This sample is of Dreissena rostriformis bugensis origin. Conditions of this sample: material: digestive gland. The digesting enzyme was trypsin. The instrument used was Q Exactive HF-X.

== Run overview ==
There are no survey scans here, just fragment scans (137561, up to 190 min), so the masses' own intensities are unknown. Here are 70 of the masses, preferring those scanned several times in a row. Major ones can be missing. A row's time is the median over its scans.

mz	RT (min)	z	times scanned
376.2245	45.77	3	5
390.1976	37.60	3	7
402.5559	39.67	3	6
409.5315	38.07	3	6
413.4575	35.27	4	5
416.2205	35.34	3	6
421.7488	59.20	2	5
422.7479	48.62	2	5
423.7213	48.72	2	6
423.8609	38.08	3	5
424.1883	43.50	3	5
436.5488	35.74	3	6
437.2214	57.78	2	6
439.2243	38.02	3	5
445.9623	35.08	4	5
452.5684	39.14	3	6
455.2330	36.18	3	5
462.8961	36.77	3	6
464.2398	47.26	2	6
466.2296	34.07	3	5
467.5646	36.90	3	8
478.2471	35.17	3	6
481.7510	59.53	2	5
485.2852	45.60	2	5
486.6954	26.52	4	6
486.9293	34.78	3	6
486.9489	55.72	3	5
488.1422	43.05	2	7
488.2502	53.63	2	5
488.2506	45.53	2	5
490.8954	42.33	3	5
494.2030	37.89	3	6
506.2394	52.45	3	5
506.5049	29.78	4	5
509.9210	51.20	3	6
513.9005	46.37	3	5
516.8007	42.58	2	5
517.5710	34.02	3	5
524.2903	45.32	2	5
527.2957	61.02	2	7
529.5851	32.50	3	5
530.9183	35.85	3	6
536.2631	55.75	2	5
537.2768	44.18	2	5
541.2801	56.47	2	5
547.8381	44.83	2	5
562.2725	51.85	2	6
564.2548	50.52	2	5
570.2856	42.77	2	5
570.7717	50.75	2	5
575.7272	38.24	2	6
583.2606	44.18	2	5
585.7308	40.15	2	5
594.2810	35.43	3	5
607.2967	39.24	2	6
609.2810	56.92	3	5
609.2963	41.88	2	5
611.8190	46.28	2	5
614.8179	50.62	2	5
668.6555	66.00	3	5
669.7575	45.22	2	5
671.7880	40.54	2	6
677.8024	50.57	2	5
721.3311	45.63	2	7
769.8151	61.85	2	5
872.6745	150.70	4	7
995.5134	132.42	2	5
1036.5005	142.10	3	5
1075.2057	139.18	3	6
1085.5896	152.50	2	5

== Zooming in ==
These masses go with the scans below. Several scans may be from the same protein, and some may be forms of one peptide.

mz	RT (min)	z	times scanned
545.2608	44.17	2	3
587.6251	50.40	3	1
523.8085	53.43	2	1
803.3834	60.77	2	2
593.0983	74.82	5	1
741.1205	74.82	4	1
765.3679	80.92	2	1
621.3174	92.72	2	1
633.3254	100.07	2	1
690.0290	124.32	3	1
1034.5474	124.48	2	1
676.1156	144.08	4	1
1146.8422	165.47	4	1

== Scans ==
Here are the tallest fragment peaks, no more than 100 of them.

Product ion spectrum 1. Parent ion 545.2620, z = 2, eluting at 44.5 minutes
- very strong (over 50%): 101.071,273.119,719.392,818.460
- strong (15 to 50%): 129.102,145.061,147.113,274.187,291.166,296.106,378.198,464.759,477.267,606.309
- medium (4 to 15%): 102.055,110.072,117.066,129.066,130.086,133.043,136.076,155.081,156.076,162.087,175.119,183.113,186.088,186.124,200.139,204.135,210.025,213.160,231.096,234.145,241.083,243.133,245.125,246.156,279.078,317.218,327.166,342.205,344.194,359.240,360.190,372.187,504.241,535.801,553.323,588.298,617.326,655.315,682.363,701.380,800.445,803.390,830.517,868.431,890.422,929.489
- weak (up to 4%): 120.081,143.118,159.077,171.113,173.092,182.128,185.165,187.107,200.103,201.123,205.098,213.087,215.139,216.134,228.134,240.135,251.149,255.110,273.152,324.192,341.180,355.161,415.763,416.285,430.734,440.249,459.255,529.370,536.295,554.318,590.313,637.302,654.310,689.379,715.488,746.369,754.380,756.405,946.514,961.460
Matched peaks:
- y1, 175.119
- y2, 274.187
- y4, 504.241
- y5, 617.326
- y6, 746.369
- y7, 803.390
- y8, 890.422
- y9, 961.460
- b2, 129.066
- b3, 200.103
- y3-NH3, 372.187
- a2, 101.071
- E immonium, 102.055
Top hit: GAASGEIDDVR
Match confidence: very likely, 90%
Protein: NAD-capped RNA hydrolase NUDT12 (DPMN_110857, A0A9D4QP83, Dreissena polymorpha)
Looks chimeric with: SGQVLEVSGSK, 2+, precursor 545.79. Ions: b2 145.061, y1 147.113, y2 234.145, b3 273.119, y3 291.166, y4 378.198, y5 477.267, y6 606.309, y7 719.392, y8 818.460

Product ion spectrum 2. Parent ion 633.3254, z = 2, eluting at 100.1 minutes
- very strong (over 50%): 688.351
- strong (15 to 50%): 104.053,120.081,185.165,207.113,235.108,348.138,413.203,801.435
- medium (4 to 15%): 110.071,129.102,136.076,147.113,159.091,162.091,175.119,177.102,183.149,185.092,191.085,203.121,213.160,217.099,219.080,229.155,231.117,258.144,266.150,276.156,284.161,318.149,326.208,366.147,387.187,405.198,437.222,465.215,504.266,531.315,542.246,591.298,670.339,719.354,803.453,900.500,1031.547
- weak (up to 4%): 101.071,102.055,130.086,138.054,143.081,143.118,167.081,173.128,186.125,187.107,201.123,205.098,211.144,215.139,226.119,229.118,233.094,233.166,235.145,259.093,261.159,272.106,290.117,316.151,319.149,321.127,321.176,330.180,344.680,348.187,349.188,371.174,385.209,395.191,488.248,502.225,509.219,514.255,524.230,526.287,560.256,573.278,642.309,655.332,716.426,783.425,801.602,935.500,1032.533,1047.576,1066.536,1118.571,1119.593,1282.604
Matched peaks:
- y1, 147.113
- y2, 276.156
- y3, 405.198
- y4, 504.266
- y5, 591.298
- y6, 688.351
- y6²⁺, 344.680
- y7, 801.435
- y8, 900.500
- y9, 1031.547
- y10, 1118.571
- b2, 235.108
- b3, 366.147
- b4, 465.215
- y1-H2O, 129.102
- y1-NH3, 130.086
- y2-H2O, 258.144
- y3-H2O, 387.187
- y6-H2O, 670.339
- y7-H2O, 783.425
- b2-H2O, 217.099
- b3-H2O, 348.138
- a2, 207.113
- a4, 437.222
- PS-H2O internal, 167.081
- IP-CO internal, 183.149
- PS internal, 185.092
- VI-CO internal, 185.165
- SV internal, 187.107
- SM-CO internal, 191.085
- VE-CO internal, 201.123
- MV-CO internal, 203.121
- IP internal, 211.144
- VI internal, 213.160
- SM internal, 219.080
- VE internal, 229.118
- MV internal, 231.117
- EE internal, 259.093
- PSV-H2O internal, 266.150
- PSV internal, 284.161
- SVE internal, 316.151
- SMV internal, 318.149
- PSVE internal, 413.203
- PSVEE internal, 542.246
- E immonium, 102.055
- M immonium, 104.053
- F immonium, 120.081
Top hit: FSMVIPSVEEK
Match confidence: near certain, 99%
Protein: Isochorismatase domain-containing protein 1 (DPMN_010439, A0A9D4MYS7, Dreissena polymorpha)

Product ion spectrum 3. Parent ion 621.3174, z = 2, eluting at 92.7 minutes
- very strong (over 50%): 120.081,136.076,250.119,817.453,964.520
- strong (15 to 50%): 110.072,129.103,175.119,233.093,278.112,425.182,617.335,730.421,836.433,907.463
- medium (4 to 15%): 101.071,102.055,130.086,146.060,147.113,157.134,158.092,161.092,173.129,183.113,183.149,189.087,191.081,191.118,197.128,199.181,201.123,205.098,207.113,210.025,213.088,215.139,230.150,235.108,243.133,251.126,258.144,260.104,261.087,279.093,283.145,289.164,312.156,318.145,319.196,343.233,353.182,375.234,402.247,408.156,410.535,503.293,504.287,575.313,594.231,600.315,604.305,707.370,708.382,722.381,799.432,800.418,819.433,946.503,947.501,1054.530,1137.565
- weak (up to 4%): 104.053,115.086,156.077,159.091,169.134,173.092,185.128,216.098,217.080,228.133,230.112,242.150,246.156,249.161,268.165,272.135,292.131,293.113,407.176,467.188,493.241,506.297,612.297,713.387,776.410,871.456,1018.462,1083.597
Matched peaks:
- y1, 175.119
- y2, 289.164
- y3, 402.247
- y4, 503.293
- y5, 617.335
- y6, 730.421
- y7, 817.453
- y8, 964.520
- b2, 278.112
- b3, 425.182
- y1-NH3, 158.092
- y2-NH3, 272.135
- y5-NH3, 600.315
- y6-NH3, 713.387
- y8-H2O, 946.503
- y8-NH3, 947.501
- b2-H2O, 260.104
- b2-NH3, 261.087
- b3-H2O, 407.176
- b3-NH3, 408.156
- a2, 250.119
- SL-CO internal, 173.129
- SL-H2O internal, 183.113
- TL-H2O internal, 197.128
- SL internal, 201.123
- FS-CO internal, 207.113
- TL internal, 215.139
- NT internal, 216.098
- LN internal, 228.133
- FS internal, 235.108
- F immonium, 120.081
- Y immonium, 136.076
Top hit: NYFSLNTLNR
Match confidence: near certain, 99%
Protein: NAD-capped RNA hydrolase NUDT12 (DPMN_110857, A0A9D4QP83, Dreissena polymorpha)
Looks chimeric with: TSFANFAEISR, 2+, precursor 621.81. Ions: b2 189.087, y3 375.234, y5 575.313, y6 722.381, y8 907.463, y9 1054.530

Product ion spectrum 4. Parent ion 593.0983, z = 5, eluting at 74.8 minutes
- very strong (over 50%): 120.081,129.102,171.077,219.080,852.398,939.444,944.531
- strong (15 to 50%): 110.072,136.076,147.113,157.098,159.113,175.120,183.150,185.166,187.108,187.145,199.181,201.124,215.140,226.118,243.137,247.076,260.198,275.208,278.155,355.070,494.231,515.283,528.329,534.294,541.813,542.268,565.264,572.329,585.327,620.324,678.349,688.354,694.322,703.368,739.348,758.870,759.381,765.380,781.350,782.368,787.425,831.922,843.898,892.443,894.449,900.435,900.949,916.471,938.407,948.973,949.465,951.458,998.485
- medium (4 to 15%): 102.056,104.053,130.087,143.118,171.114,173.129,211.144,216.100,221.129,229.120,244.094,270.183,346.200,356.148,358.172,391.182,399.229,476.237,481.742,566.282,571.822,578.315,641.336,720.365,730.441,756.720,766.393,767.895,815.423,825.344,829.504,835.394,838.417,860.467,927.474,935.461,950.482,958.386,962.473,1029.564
Matched peaks:
- y1, 147.113
- y2, 275.208
- y5, 534.294
- y6, 694.322
- y7, 781.350
- y7²⁺, 391.182
- y8, 852.398
- y9, 951.458
- y9²⁺, 476.237
- y14²⁺, 758.870
- y16²⁺, 900.949
- y17²⁺, 950.482
- b2, 211.144
- b7, 620.324
- b10, 962.473
- b10²⁺, 481.742
- b17²⁺, 900.435
- b18²⁺, 948.973
- y1-H2O, 129.102
- y1-NH3, 130.087
- y3-NH3²⁺, 187.108
- y16-NH3²⁺, 892.443
- b6-H2O, 515.283
- b9-H2O, 815.423
- a2, 183.150
- AGS internal, 216.100
- PEE internal, 356.148
- GSVN internal, 358.172
- PEEPI internal, 566.282
- E immonium, 102.056
- H immonium, 110.072
- F immonium, 120.081
Top hit: LPGHAGSVNEVVFHPEEPIVASC(+57.02)GSDKK at M+1
Match confidence: near certain, 99%
Protein: U5 small nuclear ribonucleoprotein 40 kDa protein (DPMN_187622, A0A9D4I987, Dreissena polymorpha)

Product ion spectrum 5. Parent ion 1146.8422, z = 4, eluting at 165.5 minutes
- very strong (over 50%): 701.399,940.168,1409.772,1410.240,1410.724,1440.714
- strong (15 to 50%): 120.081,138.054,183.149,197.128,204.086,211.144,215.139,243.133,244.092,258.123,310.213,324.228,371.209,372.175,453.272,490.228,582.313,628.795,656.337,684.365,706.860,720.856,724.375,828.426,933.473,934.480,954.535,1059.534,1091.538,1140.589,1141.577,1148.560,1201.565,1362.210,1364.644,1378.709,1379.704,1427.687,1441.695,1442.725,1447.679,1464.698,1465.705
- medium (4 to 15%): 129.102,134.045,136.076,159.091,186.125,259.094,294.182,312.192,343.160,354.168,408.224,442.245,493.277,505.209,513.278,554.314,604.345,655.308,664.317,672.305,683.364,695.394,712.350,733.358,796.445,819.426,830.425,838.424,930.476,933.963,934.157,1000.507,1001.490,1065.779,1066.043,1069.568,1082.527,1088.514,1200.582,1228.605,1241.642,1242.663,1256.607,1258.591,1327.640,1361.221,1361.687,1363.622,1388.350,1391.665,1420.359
Matched peaks: nothing assigned
Top hit: not identified

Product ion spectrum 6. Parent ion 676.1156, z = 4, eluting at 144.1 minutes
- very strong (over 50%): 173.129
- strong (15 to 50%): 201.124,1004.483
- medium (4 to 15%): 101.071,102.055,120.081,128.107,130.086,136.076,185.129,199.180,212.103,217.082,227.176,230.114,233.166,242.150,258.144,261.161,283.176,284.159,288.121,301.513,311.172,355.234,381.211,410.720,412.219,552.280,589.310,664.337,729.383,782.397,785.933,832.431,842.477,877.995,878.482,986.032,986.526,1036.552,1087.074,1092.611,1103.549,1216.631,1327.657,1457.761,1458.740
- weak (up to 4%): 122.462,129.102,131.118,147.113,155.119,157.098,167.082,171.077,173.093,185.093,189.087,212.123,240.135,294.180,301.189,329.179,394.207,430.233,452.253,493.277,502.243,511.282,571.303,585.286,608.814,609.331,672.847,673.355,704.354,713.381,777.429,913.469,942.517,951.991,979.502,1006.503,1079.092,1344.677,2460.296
Matched peaks:
- y1, 147.113
- y2, 294.180
- y3, 381.211
- y4, 452.253
- y5, 589.310
- y7, 832.431
- y9, 1004.483
- y10, 1103.549
- y10²⁺, 552.280
- y11, 1216.631
- y11²⁺, 608.814
- y12, 1344.677
- y12²⁺, 672.847
- y13, 1457.761
- y13²⁺, 729.383
- y14²⁺, 785.933
- y15²⁺, 842.477
- y16²⁺, 877.995
- y17²⁺, 942.517
- y18²⁺, 986.032
- y19²⁺, 1036.552
- y20²⁺, 1087.074
- b2, 201.124
- b3, 258.144
- b4, 329.179
- b5, 430.233
- y1-H2O, 129.102
- y1-NH3, 130.086
- y5-H2O, 571.303
- y12-NH3, 1327.657
- y12-NH3²⁺, 664.337
- y14-NH3²⁺, 777.429
- b3-H2O, 240.135
- b4-H2O, 311.172
- b5-H2O, 412.219
- b6-H2O, 511.282
- b8-H2O, 713.381
- a2, 173.129
- a4, 301.189
- VG internal, 157.098
- TS-H2O internal, 171.077
- AT internal, 173.093
- AL internal, 185.129
- TS internal, 189.087
- LL-CO internal, 199.180
- GAT-H2O internal, 212.103
- SE internal, 217.082
- LL internal, 227.176
- GAT internal, 230.114
- LQ internal, 242.150
- SEA internal, 288.121
- LLQ internal, 355.234
- Q immonium, 101.071
- E immonium, 102.055
- F immonium, 120.081
- y12²⁺ isotope, 673.355
- y18²⁺ isotope, 986.526
Top hit: SIGATVTTSEALLLQLVGDKDHASFK
Match confidence: near certain, 99%
Protein: Isochorismatase domain-containing protein 1 (DPMN_010439, A0A9D4MYS7, Dreissena polymorpha)

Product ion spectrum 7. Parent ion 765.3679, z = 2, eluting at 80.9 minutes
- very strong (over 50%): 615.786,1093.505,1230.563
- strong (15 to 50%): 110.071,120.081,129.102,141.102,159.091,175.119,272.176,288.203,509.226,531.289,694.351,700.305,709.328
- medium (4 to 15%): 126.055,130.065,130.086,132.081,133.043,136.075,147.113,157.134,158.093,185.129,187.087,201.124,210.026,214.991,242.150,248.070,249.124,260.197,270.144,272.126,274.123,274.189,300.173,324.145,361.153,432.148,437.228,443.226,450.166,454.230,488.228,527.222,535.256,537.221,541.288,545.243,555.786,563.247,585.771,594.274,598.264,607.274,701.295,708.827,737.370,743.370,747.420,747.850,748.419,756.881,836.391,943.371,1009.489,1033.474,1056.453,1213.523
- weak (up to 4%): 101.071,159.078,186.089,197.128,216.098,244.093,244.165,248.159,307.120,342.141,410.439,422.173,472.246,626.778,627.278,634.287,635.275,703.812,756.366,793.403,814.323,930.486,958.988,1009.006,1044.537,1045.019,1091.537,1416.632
Matched peaks:
- y1, 175.119
- y2, 288.203
- y9, 1093.505
- y10, 1230.563
- y10²⁺, 615.786
- b2, 300.173
- b3, 437.228
- y1-NH3, 158.093
- y10-NH3, 1213.523
- y10-NH3²⁺, 607.274
- a2, 272.176
- p-H2O²⁺, 756.366
- H immonium, 110.071
- F immonium, 120.081
- W immonium, 159.091
Top hit: WIHFNWGDEGLR
Match confidence: long shot, 35%
Lower-ranked matches: something else (likely, 65%)
Protein: RNA methyltransferase (DPMN_128887, A0A9D4H096, Dreissena polymorpha), if the peptide is right

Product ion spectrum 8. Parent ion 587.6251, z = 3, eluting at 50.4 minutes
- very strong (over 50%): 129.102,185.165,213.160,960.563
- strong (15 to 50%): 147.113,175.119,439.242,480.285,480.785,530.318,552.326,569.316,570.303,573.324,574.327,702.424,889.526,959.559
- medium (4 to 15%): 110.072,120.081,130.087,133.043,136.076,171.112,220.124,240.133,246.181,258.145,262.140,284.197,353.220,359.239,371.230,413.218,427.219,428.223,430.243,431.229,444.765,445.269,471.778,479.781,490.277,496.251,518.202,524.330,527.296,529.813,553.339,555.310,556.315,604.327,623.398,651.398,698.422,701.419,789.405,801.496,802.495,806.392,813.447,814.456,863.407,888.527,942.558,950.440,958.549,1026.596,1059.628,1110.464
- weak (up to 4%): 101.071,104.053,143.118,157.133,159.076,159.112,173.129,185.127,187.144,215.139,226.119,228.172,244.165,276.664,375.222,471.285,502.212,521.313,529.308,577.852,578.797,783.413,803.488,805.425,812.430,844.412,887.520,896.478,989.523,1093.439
Matched peaks:
- y1, 147.113
- y5, 604.327
- y7, 806.392
- y8, 863.407
- y9, 950.440
- y10, 1110.464
- b4, 439.242
- b4²⁺, 220.124
- b5, 552.326
- b5²⁺, 276.664
- b6, 651.398
- y1-H2O, 129.102
- y1-NH3, 130.087
- y4-H2O, 471.285
- y10-NH3, 1093.439
- a5, 524.330
- a6, 623.398
- Q immonium, 101.071
- C(cam) immonium, 133.043
Top hit: RGPQLVC(+57.02)SGSDDQTIK
Match confidence: very likely, 90%
Protein: U5 small nuclear ribonucleoprotein 40 kDa protein (DPMN_187622, A0A9D4I987, Dreissena polymorpha)

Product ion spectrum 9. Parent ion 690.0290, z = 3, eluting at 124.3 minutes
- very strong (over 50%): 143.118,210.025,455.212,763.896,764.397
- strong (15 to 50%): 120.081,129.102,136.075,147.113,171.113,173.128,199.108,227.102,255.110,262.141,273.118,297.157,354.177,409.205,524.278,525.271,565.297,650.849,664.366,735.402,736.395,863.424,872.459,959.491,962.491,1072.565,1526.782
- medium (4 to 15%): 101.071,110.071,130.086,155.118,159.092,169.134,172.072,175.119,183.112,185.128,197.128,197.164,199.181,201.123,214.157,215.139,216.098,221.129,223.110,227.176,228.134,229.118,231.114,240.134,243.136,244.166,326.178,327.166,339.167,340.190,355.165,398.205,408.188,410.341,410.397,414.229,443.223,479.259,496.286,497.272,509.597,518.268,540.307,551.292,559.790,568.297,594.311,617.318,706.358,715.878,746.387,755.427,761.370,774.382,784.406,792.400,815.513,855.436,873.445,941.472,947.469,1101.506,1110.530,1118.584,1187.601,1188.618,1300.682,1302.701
Matched peaks:
- y1, 147.113
- y2, 262.141
- y3, 409.205
- y5, 565.297
- y6, 664.366
- y7, 735.402
- y8, 872.459
- y9, 959.491
- y10, 1072.565
- y11, 1187.601
- y11²⁺, 594.311
- y12, 1300.682
- y12²⁺, 650.849
- y14, 1526.782
- y14²⁺, 763.896
- b2, 171.113
- b3, 228.134
- b5, 443.223
- y1-H2O, 129.102
- y1-NH3, 130.086
- y8-NH3, 855.436
- y9-H2O, 941.472
- y13-H2O²⁺, 706.358
- b6-H2O, 524.278
- b6-NH3, 525.271
- a2, 143.118
- GNT-H2O internal, 255.110
- GNT internal, 273.118
- PELD internal, 455.212
- PELDI internal, 568.297
- H immonium, 110.071
- F immonium, 120.081
- y14²⁺ isotope, 764.397
Top hit: GLGNTVPELDISHAVGVFDK
Match confidence: near certain, 99%
Protein: Isochorismatase domain-containing protein 1 (DPMN_010439, A0A9D4MYS7, Dreissena polymorpha)

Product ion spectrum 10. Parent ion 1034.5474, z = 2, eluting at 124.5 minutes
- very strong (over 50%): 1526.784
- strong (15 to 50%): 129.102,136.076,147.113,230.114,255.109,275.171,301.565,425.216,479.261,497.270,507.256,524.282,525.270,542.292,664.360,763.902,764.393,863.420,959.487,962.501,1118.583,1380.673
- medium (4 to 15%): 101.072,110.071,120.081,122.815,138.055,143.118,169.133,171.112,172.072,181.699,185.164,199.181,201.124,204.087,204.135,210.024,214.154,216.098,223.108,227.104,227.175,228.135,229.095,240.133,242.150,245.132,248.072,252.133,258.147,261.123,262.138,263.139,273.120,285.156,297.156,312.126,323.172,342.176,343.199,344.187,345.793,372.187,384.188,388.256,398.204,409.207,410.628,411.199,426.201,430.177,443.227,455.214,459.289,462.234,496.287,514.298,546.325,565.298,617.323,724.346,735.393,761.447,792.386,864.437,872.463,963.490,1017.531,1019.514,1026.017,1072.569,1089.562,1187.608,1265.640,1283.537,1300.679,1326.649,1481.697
Same neutral mass as scan 9, in a different charge state and at about the same time. Recurring here: that scan's y7, y8, y9, y10, y11, y12, y14 and y14²⁺.
Matched peaks:
- y1, 147.113
- y2, 262.138
- y3, 409.207
- y5, 565.298
- y6, 664.360
- y7, 735.393
- y8, 872.463
- y9, 959.487
- y10, 1072.569
- y11, 1187.608
- y12, 1300.679
- y14, 1526.784
- y14²⁺, 763.902
- b2, 171.112
- b3, 228.135
- b4, 342.176
- b5, 443.227
- b6, 542.292
- y1-H2O, 129.102
- b5-H2O, 425.216
- b5-NH3, 426.201
- b6-H2O, 524.282
- b6-NH3, 525.270
- b9-NH3, 864.437
- a2, 143.118
- a6, 514.298
- p-NH3²⁺, 1026.017
- GNT-H2O internal, 255.109
- GNT internal, 273.120
- LGN internal, 285.156
- GNTV internal, 372.187
- PELD internal, 455.214
- H immonium, 110.071
- F immonium, 120.081
Top hit: GLGNTVPELDISHAVGVFDK
Match confidence: very likely, 90%
Protein: Isochorismatase domain-containing protein 1 (DPMN_010439, A0A9D4MYS7, Dreissena polymorpha)

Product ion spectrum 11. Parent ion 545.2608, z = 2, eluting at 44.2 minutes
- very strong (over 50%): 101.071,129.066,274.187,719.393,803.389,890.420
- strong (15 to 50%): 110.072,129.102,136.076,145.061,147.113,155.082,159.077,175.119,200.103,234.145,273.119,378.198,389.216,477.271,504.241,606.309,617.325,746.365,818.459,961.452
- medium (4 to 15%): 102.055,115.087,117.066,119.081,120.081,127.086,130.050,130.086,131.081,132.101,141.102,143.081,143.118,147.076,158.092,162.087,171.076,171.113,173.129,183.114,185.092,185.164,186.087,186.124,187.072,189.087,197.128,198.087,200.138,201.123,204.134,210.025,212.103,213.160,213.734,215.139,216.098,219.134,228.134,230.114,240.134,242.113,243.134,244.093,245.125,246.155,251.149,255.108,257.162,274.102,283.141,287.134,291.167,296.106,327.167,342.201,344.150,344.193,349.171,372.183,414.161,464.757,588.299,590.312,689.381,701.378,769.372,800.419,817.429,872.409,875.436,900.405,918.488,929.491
The same precursor as scan 1 and at about the same time. Shared peaks include that scan's y1, y2, y4, y5, y6, y7, y8 and y9.
Matched peaks:
- y1, 175.119
- y2, 274.187
- y3, 389.216
- y4, 504.241
- y5, 617.325
- y6, 746.365
- y7, 803.389
- y8, 890.420
- y9, 961.452
- b2, 129.066
- b3, 200.103
- b4, 287.134
- y1-NH3, 158.092
- y2-NH3, 257.162
- y3-NH3, 372.183
- y8-H2O, 872.409
- a2, 101.071
- ASG-H2O internal, 198.087
- AAS-H2O internal, 212.103
- ASG internal, 216.098
- AAS internal, 230.114
- SGE internal, 274.102
- E immonium, 102.055
Top hit: GAASGEIDDVR
Match confidence: near certain, 99%
Protein: NAD-capped RNA hydrolase NUDT12 (DPMN_110857, A0A9D4QP83, Dreissena polymorpha)
Looks chimeric with: SGQVLEVSGSK, 2+, precursor 545.79. Ions: b2 145.061, y1 147.113, y2 234.145, b3 273.119, y3 291.167, y4 378.198, y6 606.309, y7 719.393, b8 800.419, y8 818.459

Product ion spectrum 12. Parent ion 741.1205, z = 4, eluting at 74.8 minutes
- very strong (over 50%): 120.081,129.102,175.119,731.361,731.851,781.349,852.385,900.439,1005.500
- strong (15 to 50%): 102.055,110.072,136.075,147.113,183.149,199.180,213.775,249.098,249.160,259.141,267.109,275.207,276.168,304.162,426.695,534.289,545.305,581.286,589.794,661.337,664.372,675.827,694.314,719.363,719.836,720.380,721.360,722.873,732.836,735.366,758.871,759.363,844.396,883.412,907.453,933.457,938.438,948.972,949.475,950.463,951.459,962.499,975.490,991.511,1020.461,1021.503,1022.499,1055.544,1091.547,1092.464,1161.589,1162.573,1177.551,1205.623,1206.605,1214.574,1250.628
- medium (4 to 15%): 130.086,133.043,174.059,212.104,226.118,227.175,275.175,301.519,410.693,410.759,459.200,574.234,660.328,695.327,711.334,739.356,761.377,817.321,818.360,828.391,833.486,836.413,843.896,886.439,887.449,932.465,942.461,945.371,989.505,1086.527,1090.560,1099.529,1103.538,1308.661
Matched peaks:
- y1, 147.113
- y2, 275.207
- y5, 534.289
- y6, 694.314
- y7, 781.349
- y8, 852.385
- y8²⁺, 426.695
- y9, 951.459
- y11, 1161.589
- y14²⁺, 758.871
- y17²⁺, 950.463
- y22²⁺, 1214.574
- b14²⁺, 722.873
- b17²⁺, 900.439
- b18²⁺, 948.972
- b19²⁺, 1005.500
- b21²⁺, 1090.560
- y1-H2O, 129.102
- y1-NH3, 130.086
- y9-H2O, 933.457
- y21-NH3²⁺, 1162.573
- a2, 183.149
- E immonium, 102.055
- H immonium, 110.072
- F immonium, 120.081
- C(cam) immonium, 133.043
- b18²⁺ isotope, 949.475
Top hit: LPGHAGSVNEVVFHPEEPIVASC(+57.02)GSDKK at M+1
Match confidence: very likely, 90%
Protein: U5 small nuclear ribonucleoprotein 40 kDa protein (DPMN_187622, A0A9D4I987, Dreissena polymorpha)

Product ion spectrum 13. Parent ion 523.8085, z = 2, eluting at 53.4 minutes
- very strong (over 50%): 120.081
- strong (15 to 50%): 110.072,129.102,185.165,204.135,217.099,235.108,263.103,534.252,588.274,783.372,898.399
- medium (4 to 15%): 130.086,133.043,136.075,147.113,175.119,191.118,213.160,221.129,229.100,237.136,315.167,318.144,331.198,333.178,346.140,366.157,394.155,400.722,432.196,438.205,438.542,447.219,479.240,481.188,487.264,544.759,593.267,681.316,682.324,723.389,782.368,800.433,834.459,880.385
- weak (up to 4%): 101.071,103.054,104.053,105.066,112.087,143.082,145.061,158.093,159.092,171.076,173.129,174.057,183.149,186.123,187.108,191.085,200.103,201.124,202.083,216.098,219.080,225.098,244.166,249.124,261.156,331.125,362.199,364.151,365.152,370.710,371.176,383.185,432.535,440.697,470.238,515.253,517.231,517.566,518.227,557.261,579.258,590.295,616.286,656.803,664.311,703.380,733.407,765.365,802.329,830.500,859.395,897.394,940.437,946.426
Matched peaks:
- y1, 147.113
- y7, 733.407
- y8, 834.459
- b2, 213.160
- y1-H2O, 129.102
- y1-NH3, 130.086
- a2, 185.165
Top hit: VITSEGTVIK
Match confidence: long shot, 30%
Lower-ranked matches: VIKRMGTNK (long shot, 5%); something else (likely, 65%)
Protein: Sperm-associated antigen 17 (DPMN_128378, A0A9D4H710, Dreissena polymorpha), if the peptide is right

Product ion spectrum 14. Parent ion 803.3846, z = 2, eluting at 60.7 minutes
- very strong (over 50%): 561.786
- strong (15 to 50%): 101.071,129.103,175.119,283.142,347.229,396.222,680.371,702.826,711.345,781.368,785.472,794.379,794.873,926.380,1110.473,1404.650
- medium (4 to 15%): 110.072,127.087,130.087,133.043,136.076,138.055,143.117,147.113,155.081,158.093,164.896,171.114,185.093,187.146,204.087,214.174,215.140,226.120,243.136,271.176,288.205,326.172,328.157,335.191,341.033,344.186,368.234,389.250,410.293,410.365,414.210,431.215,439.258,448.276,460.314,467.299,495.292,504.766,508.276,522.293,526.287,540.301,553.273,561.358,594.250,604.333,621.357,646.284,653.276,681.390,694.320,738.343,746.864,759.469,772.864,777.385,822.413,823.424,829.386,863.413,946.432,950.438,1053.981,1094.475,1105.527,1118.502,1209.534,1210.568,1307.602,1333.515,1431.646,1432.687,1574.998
Matched peaks:
- y1, 147.113
- y5, 604.333
- y8, 863.413
- y9, 950.438
- y10, 1110.473
- y11, 1209.534
- b2, 155.081
- b3, 283.142
- b4, 396.222
- b5, 495.292
- y1-H2O, 129.103
- y1-NH3, 130.087
- y13-H2O, 1432.687
- b8-H2O, 781.368
- a2, 127.087
- a5, 467.299
- p-NH3²⁺, 794.379
- Q immonium, 101.071
- C(cam) immonium, 133.043
Top hit: GPQLVC(+57.02)SGSDDQTIK at M+1
Match confidence: near certain, 99%
Protein: U5 small nuclear ribonucleoprotein 40 kDa protein (DPMN_187622, A0A9D4I987, Dreissena polymorpha)

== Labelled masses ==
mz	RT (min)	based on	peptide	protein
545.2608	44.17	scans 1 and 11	GAASGEIDDVR	NAD-capped RNA hydrolase NUDT12 (A0A9D4QP83)
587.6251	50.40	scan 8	RGPQLVC(+57.02)SGSDDQTIK	U5 small nuclear ribonucleoprotein 40 kDa protein (A0A9D4I987)
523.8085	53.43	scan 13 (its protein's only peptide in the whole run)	VITSEGTVIK (only a guess)	Sperm-associated antigen 17 (A0A9D4H710), if the peptide is right (rests on one peptide)
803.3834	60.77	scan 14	GPQLVC(+57.02)SGSDDQTIK at M+1	U5 small nuclear ribonucleoprotein 40 kDa protein (A0A9D4I987)
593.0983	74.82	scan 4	LPGHAGSVNEVVFHPEEPIVASC(+57.02)GSDKK at M+1	U5 small nuclear ribonucleoprotein 40 kDa protein (A0A9D4I987)
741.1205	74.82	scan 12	LPGHAGSVNEVVFHPEEPIVASC(+57.02)GSDKK at M+1	U5 small nuclear ribonucleoprotein 40 kDa protein (A0A9D4I987)
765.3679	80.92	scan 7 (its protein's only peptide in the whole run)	WIHFNWGDEGLR (only a guess)	RNA methyltransferase (A0A9D4H096), if the peptide is right (rests on one peptide)
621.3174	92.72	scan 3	NYFSLNTLNR	NAD-capped RNA hydrolase NUDT12 (A0A9D4QP83)
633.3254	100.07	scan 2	FSMVIPSVEEK	Isochorismatase domain-containing protein 1 (A0A9D4MYS7)
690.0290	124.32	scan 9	GLGNTVPELDISHAVGVFDK	Isochorismatase domain-containing protein 1 (A0A9D4MYS7)
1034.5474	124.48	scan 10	GLGNTVPELDISHAVGVFDK	Isochorismatase domain-containing protein 1 (A0A9D4MYS7)
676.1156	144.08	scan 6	SIGATVTTSEALLLQLVGDKDHASFK	Isochorismatase domain-containing protein 1 (A0A9D4MYS7)
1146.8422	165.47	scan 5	unlabelled	-

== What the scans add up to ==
- Scans 1, 3 and 11: 2 peptides of NAD-capped RNA hydrolase NUDT12 (DPMN_110857, A0A9D4QP83, Dreissena polymorpha). These scans cover residues 51-61 and 144-153 of its 472 residues.
- Scans 2, 6, 9 and 10: 3 peptides of Isochorismatase domain-containing protein 1 (DPMN_010439, A0A9D4MYS7, Dreissena polymorpha). These scans cover residues 63-82, 85-95 and 156-181 of its 199 residues.
- Scans 4, 8, 12 and 14: 3 peptides of U5 small nuclear ribonucleoprotein 40 kDa protein (DPMN_187622, A0A9D4I987, Dreissena polymorpha). These scans cover residues 150-165 and 311-338 of its 345 residues.